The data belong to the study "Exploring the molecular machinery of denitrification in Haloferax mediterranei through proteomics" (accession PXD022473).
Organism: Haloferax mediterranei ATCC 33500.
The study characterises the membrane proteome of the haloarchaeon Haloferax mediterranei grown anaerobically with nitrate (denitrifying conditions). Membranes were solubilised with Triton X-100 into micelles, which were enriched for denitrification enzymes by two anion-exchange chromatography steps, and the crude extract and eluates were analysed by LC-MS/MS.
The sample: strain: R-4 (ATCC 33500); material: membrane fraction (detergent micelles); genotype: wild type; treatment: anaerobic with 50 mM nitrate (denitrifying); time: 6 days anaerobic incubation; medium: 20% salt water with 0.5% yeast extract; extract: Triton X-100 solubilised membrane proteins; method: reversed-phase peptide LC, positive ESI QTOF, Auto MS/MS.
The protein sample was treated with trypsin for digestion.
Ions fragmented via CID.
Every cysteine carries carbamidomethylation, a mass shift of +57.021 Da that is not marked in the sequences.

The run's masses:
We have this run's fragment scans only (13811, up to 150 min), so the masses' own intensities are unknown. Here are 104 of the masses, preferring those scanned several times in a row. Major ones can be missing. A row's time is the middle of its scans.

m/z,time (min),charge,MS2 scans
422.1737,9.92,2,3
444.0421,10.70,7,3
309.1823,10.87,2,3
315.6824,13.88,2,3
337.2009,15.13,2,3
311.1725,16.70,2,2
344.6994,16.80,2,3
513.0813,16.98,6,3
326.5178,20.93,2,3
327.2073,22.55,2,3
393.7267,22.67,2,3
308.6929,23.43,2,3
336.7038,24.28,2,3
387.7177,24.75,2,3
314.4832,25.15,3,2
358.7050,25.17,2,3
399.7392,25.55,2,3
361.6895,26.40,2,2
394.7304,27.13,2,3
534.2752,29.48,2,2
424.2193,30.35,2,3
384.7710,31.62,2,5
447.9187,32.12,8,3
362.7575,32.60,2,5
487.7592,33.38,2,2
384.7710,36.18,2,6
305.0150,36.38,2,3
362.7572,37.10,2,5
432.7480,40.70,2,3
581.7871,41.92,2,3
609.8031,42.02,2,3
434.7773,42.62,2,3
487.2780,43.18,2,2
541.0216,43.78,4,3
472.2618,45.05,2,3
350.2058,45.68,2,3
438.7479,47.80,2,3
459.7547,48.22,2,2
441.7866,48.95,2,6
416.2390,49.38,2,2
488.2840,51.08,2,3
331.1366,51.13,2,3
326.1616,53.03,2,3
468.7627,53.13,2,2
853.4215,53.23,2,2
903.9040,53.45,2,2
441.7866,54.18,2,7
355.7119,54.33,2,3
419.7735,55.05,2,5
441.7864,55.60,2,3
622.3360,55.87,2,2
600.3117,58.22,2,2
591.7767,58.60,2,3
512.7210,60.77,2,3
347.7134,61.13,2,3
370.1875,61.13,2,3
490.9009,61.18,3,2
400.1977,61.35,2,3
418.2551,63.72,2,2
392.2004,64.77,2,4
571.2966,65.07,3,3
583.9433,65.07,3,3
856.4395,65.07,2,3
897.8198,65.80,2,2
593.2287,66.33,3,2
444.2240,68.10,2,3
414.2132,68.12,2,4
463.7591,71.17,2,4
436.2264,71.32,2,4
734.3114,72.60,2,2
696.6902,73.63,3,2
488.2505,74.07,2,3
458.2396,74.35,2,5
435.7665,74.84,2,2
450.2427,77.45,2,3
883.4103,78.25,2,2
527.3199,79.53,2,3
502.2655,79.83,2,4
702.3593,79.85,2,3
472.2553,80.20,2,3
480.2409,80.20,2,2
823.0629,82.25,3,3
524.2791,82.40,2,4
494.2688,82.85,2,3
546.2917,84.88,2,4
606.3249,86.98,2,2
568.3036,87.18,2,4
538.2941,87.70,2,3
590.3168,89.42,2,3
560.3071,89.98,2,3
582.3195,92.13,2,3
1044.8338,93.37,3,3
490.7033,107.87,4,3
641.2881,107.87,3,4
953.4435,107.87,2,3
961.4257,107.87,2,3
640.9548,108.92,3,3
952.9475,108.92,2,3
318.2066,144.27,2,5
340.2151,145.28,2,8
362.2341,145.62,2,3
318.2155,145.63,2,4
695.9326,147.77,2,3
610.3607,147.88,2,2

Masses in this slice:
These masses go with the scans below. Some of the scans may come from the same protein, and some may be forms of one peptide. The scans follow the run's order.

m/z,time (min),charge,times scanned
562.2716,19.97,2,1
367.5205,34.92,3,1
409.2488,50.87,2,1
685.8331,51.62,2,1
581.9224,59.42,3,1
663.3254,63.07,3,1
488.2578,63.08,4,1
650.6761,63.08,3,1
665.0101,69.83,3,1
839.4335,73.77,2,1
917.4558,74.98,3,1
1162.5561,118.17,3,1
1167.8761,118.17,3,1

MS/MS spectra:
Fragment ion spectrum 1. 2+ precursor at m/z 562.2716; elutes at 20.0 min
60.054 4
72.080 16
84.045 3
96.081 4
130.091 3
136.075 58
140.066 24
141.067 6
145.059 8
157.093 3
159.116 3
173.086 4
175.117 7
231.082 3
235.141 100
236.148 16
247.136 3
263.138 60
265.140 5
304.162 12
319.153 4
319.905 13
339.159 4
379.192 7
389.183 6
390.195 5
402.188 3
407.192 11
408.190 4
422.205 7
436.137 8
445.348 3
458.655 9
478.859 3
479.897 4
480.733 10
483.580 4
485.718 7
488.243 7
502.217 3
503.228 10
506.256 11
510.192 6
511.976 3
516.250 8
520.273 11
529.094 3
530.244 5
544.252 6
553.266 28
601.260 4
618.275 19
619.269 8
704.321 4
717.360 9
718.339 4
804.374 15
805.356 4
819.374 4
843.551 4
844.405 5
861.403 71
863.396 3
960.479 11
Ion assignments:
175.12: y1
304.16: y2
618.28: y5
717.36: y6
804.37: y7
861.40: y8
960.48: y9
480.73: y9^2+
263.14: b2
407.19: b4
506.26: b5
601.26: y5-17
422.21: y8-18^2+
389.18: b4-18
488.24: b5-18
235.14: a2
553.27: p-18^2+
145.06: int. GS
72.08: immonium V
84.05: immonium E-18
136.08: immonium Y
Candidates, best first:
1. YVGSVDAQER, 99%

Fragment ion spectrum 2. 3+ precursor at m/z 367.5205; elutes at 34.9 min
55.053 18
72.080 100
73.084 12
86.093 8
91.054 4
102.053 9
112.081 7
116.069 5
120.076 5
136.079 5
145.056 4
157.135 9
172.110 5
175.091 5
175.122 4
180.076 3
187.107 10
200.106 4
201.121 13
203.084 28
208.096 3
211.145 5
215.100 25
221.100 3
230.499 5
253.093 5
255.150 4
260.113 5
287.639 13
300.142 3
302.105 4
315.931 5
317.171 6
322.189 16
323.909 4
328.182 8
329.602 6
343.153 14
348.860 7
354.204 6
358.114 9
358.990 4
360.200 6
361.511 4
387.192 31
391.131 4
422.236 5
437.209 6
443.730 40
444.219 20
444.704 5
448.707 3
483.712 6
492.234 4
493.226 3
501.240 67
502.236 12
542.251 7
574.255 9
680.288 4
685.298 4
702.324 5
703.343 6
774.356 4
Ion assignments:
175.12: y1
322.19: y2
437.21: y3
287.64: y4^2+
702.32: y5
387.19: y6^2+
443.73: y7^2+
501.24: y8^2+
215.10: b2
328.18: b3
685.30: y5-17
343.15: y5-17^2+
492.23: y8-18^2+
187.11: a2
361.51: p-18^3+
253.09: int. HD
72.08: immonium V
73.08: immonium V 13C
Candidates, best first:
1. VDLAQHDFR, 99%

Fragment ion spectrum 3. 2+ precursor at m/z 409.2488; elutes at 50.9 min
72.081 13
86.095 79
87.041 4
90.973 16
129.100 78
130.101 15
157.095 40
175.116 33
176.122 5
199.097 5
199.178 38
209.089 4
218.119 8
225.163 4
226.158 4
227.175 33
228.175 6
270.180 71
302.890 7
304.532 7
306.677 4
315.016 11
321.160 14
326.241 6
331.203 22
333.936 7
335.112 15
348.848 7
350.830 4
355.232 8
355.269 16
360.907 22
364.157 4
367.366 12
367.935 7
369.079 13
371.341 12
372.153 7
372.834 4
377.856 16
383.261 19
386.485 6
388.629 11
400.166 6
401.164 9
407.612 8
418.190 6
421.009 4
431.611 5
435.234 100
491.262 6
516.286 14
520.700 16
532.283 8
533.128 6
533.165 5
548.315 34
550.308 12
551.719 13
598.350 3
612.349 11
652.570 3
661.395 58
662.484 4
Ion assignments:
175.12: y1
435.23: y3
548.32: y4
661.40: y5
331.20: y5^2+
157.10: b2
270.18: b3
383.26: b4
321.16: y2-17
129.10: a2
355.27: a4
199.18: int. LI-28
227.18: int. LI
326.24: int. VLI
72.08: immonium V
86.10: immonium L/I
Candidates, best first:
1. GVLIPYR, 80%

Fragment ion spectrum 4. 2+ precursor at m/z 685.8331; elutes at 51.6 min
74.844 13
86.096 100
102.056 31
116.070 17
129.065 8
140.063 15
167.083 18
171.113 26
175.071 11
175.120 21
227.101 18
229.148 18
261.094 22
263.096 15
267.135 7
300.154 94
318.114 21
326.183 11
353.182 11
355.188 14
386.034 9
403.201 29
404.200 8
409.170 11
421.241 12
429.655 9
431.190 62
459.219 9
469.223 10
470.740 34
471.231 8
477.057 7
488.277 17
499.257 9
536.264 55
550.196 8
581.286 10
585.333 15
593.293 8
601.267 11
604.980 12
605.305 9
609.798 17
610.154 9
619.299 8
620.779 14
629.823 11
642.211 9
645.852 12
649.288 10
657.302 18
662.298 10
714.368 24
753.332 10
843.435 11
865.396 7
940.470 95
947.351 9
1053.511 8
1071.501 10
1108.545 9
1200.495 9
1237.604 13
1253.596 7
Ion assignments:
175.12: y1
488.28: y4
585.33: y5
714.37: y6
843.44: y7
940.47: y8
470.74: y8^2+
1071.50: y9
536.26: y9^2+
171.11: b2
300.15: b3
431.19: b4
657.30: b6
1053.51: y9-18
620.78: y11-17^2+
403.20: a4
227.10: int. PE
86.10: immonium L/I
Candidates, best first:
1. IGEMPEEPLAER, 99%

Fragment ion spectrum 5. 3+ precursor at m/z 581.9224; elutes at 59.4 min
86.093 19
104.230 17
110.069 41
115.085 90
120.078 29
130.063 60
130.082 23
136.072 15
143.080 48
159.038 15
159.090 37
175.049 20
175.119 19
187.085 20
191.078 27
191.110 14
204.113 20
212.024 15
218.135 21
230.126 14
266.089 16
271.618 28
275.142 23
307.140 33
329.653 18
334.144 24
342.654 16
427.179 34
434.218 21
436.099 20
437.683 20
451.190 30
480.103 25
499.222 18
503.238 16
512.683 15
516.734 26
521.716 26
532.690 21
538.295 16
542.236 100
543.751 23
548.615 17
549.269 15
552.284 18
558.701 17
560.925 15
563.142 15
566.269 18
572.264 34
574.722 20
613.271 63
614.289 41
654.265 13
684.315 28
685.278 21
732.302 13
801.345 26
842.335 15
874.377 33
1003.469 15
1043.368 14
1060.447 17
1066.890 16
Ion assignments:
175.12: y1
542.24: y4
271.62: y4^2+
613.27: y5
307.14: y5^2+
684.32: y6
342.65: y6^2+
521.72: y9^2+
654.27: y11^2+
801.35: y13^2+
143.08: b2
874.38: b8
1060.45: b9
549.27: y5-64
275.14: y5-64^2+
334.14: y6-17^2+
427.18: y7-17^2+
115.09: a2
503.24: int. AFFH
110.07: immonium H
120.08: immonium F
136.07: immonium Y
159.09: immonium W
Candidates, best first:
1. AAFFHQGDWAAGM[+15.9949]YR, 90%

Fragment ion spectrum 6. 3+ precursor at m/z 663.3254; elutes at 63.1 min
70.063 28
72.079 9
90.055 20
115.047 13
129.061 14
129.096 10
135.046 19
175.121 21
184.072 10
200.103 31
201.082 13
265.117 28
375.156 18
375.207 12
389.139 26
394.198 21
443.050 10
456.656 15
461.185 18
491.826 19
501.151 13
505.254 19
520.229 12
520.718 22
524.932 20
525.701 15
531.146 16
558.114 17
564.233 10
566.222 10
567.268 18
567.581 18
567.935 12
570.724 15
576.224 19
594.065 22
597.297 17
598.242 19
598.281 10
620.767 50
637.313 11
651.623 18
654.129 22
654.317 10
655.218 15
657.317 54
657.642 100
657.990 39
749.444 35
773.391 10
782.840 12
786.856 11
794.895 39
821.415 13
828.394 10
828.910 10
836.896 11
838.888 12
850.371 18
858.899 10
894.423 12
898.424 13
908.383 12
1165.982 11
Ion assignments:
175.12: y1
836.90: y14^2+
828.39: y14-17^2+
898.42: b16-18^2+
657.32: p-18^3+
657.64: p-17^3+
Candidates, best first:
1. TTLADEWSNHSATRSRR, 15%
2. EAAQPAGNYVTVPLNIHR + a calcium ion in place of two protons (+37.947 Da) (site open), 10%
The fragments do not clearly separate these candidates.

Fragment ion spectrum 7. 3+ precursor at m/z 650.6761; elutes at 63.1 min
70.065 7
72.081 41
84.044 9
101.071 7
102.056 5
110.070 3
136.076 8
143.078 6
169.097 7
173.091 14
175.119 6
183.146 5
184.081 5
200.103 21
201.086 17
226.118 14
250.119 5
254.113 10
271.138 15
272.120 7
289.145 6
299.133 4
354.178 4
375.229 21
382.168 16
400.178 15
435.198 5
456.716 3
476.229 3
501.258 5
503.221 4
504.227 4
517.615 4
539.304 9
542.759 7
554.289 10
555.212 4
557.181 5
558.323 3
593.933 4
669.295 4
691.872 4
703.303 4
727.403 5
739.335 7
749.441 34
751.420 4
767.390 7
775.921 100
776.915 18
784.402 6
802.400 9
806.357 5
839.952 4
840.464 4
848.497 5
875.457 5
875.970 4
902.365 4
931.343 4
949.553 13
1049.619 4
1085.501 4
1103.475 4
Ion assignments:
175.12: y1
539.30: y4
749.44: y6
375.23: y6^2+
848.50: y7
949.55: y8
691.87: y12^2+
727.40: y13^2+
775.92: y14^2+
839.95: y15^2+
875.46: y16^2+
201.09: b2
272.12: b3
400.18: b4
739.34: b8
254.11: b3-18
382.17: b4-18
1085.50: b11-17
102.06: a1
173.09: a2
169.10: int. PA
200.10: int. AQ
226.12: int. QP
271.14: int. AAQ
354.18: int. QPAG
503.22: int. PAGNY
70.07: immonium P
72.08: immonium V
84.04: immonium E-18
101.07: immonium Q
110.07: immonium H
136.08: immonium Y
Candidates, best first:
1. EAAQPAGNYVTVPLNIHR, 99%

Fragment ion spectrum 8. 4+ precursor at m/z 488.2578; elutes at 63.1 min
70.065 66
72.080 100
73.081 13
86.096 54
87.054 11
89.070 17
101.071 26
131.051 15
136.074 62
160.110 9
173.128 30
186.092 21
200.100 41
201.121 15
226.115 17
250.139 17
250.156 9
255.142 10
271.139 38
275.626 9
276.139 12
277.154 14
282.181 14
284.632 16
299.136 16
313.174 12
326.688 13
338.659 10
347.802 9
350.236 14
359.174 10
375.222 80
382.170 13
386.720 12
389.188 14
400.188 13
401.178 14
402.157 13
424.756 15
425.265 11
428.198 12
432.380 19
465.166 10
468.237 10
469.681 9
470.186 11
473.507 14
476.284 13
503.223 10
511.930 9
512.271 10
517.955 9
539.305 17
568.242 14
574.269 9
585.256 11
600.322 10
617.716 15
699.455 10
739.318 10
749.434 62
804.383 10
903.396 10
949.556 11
The same neutral mass as scan 7, in a different charge state and at about the same time. The peaks in common include scan 7's b4, y4, y6, y6^2+ and y8.
Ion assignments:
425.27: y3
539.31: y4
749.43: y6
375.22: y6^2+
424.76: y7^2+
949.56: y8
400.19: b4
382.17: b4-18
173.13: int. VT-28
201.12: int. VT
271.14: int. AAQ
503.22: int. PAGNY
70.07: immonium P
72.08: immonium V
86.10: immonium L/I
87.05: immonium N
101.07: immonium Q
136.07: immonium Y
Candidates, best first:
1. EAAQPAGNYVTVPLNIHR, 90%

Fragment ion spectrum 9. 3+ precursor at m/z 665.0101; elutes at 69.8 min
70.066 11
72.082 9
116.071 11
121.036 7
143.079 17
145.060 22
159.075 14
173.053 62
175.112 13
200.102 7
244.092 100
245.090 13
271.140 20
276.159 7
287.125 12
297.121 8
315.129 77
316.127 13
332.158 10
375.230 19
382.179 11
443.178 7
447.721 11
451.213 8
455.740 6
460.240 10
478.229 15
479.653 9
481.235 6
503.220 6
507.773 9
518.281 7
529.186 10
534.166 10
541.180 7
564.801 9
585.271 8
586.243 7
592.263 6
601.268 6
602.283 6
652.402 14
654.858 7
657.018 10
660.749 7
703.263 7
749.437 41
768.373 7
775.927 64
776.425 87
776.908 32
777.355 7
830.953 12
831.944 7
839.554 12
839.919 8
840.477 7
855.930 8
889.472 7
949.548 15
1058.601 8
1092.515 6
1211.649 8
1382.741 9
Ion assignments:
652.40: y5
749.44: y6
375.23: y6^2+
949.55: y8
1382.74: y12
775.93: y14^2+
173.05: b1
244.09: b2
315.13: b3
654.86: y11-17^2+
830.95: y15-18^2+
297.12: b3-18
145.06: a1
200.10: int. AQ
271.14: int. AAQ
478.23: int. NYVT
503.22: int. PAGNY
70.07: immonium P
72.08: immonium V
776.43: y14^2+ 13C
Candidates, best first:
1. [+43.0058]-EAAQPAGNYVTVPLNIHR, 40%

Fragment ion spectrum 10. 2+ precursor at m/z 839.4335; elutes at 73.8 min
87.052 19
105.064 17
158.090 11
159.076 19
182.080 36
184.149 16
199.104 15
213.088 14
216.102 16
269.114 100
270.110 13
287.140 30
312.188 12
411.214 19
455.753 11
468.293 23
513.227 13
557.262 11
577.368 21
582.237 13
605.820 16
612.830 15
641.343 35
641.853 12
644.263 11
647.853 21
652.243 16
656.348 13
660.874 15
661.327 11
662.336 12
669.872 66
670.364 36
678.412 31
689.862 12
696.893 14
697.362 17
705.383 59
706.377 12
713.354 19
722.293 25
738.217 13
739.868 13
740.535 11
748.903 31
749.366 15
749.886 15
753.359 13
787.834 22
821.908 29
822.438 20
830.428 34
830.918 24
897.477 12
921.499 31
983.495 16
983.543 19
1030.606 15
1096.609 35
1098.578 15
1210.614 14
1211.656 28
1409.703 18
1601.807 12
Ion assignments:
182.08: y1
269.11: y2
199.10: b2
312.19: b3
468.29: b4
983.54: b9
1096.61: b10
641.34: b12^2+
669.87: b13^2+
705.38: b14^2+
748.90: b15^2+
830.43: p-18^2+
830.92: p-17^2+
Candidates, best first:
1. TPLRPLSMSLNAGASY, 99%

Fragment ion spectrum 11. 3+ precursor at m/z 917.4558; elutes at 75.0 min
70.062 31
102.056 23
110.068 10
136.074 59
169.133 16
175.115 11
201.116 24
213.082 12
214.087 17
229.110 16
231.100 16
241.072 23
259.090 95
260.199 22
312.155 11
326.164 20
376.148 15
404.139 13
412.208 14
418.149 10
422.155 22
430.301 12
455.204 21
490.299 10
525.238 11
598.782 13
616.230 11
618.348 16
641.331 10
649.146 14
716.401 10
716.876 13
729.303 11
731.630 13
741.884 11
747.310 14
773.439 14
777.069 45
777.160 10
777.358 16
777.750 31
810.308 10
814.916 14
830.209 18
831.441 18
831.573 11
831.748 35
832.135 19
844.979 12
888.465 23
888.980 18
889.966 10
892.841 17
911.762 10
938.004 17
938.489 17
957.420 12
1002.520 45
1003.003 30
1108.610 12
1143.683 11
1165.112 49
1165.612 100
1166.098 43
Ion assignments:
260.20: y2
430.30: y4
618.35: y13^2+
716.40: y15^2+
773.44: y16^2+
888.47: y18^2+
938.00: y19^2+
1002.52: y20^2+
1165.11: y23^2+
777.07: y23^3+
259.09: b2
422.16: b3
747.31: b6
404.14: b3-18
616.23: b5-18
729.30: b6-18
957.42: b8-18
102.06: a1
231.10: a2
376.15: int. YPD
110.07: immonium H
136.07: immonium Y
1165.61: y23^2+ 13C
Candidates, best first:
1. EEYPDIEVTENPVAGGAGQNLHAVIK, 90%

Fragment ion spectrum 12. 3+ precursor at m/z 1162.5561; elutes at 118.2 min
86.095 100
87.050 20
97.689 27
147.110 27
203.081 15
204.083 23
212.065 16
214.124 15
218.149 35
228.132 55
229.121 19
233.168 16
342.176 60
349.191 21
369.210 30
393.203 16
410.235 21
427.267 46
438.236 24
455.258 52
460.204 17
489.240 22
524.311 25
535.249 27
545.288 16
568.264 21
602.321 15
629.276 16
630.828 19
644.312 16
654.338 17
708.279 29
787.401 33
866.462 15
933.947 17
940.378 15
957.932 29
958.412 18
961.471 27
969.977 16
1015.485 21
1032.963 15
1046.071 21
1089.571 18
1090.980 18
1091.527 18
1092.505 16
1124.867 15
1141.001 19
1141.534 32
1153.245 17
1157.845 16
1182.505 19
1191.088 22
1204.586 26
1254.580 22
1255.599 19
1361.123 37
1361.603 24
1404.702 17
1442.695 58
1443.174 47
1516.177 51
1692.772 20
Ion assignments:
147.11: y1
218.15: y2
349.19: y3
535.25: y5
1089.57: y11
545.29: y11^2+
1204.59: y12
1404.70: y14
1015.49: y21^2+
1254.58: y25^2+
1361.12: y27^2+
1442.70: y28^2+
1516.18: y29^2+
1124.87: y32^3+
228.13: b2
342.18: b3
455.26: b4
602.32: b5
438.24: b4-17
961.47: b8-17
427.27: a4
369.21: int. PASI
489.24: int. NNLF
86.10: immonium L/I
Candidates, best first:
1. LNNLFYNVEVVEDAGVDPASIDSPSALVDAMAK with a sodium ion in place of a proton (+21.982 Da); the site is not settled, 40%

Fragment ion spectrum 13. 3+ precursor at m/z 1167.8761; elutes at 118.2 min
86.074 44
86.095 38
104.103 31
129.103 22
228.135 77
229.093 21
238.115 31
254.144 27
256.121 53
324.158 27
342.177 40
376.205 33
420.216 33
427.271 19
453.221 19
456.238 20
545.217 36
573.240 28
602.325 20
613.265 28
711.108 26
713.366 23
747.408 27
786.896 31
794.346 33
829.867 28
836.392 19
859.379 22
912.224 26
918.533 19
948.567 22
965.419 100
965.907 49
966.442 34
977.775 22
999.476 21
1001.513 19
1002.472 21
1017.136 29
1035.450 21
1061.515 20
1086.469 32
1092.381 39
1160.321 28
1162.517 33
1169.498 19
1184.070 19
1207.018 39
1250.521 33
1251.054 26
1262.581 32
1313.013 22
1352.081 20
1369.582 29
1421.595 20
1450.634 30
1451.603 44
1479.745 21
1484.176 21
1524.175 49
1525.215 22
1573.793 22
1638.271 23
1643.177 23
Ion assignments: no ion series assigned
Candidates, best first: unassigned

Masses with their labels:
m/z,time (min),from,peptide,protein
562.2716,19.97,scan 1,YVGSVDAQER,Carbohydrate ABC transporter substrate-binding protein (I3R8K6)
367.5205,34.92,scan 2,VDLAQHDFR,avtA
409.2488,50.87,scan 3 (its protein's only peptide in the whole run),GVLIPYR (uncertain),"Photosystem reaction center subunit H (I3R5H7), if the peptide is right (rests on one peptide)"
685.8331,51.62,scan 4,IGEMPEEPLAER,porB
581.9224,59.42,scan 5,AAFFHQGDWAAGM[+15.9949]YR,Carbohydrate ABC transporter substrate-binding protein (I3R8K6)
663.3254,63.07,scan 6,TTLADEWSNHSATRSRR (only a guess),-
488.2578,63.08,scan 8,EAAQPAGNYVTVPLNIHR,Carbohydrate ABC transporter substrate-binding protein (I3R8K6)
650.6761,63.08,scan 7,EAAQPAGNYVTVPLNIHR,Carbohydrate ABC transporter substrate-binding protein (I3R8K6)
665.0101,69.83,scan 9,[+43.0058]-EAAQPAGNYVTVPLNIHR (only a guess),"Carbohydrate ABC transporter substrate-binding protein (I3R8K6), if the peptide is right"
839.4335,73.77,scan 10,TPLRPLSMSLNAGASY,porB
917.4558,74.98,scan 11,EEYPDIEVTENPVAGGAGQNLHAVIK,Carbohydrate ABC transporter substrate-binding protein (I3R8K6)
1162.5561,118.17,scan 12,"LNNLFYNVEVVEDAGVDPASIDSPSALVDAMAK, carrying a sodium ion in place of a proton (+21.982 Da) at an undetermined site (only a guess)","Carbohydrate ABC transporter substrate-binding protein (I3R8K6), if the peptide is right"
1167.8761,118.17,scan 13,no label,-

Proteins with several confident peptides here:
- Scans 1, 5, 7, 8 and 11: 4 peptides of Carbohydrate ABC transporter substrate-binding protein (HFX_2896, I3R8K6). These scans cover residues 91-116, 168-185, 304-318 and 366-375 of its 454 residues. Scans 9 and 12 may belong here too.
- Scans 4 and 10: 2 peptides of 2-ketoglutarate ferredoxin oxidoreductase subunit beta (porB, I3R4C0). These scans cover residues 163-178 and 281-292 of its 312 residues.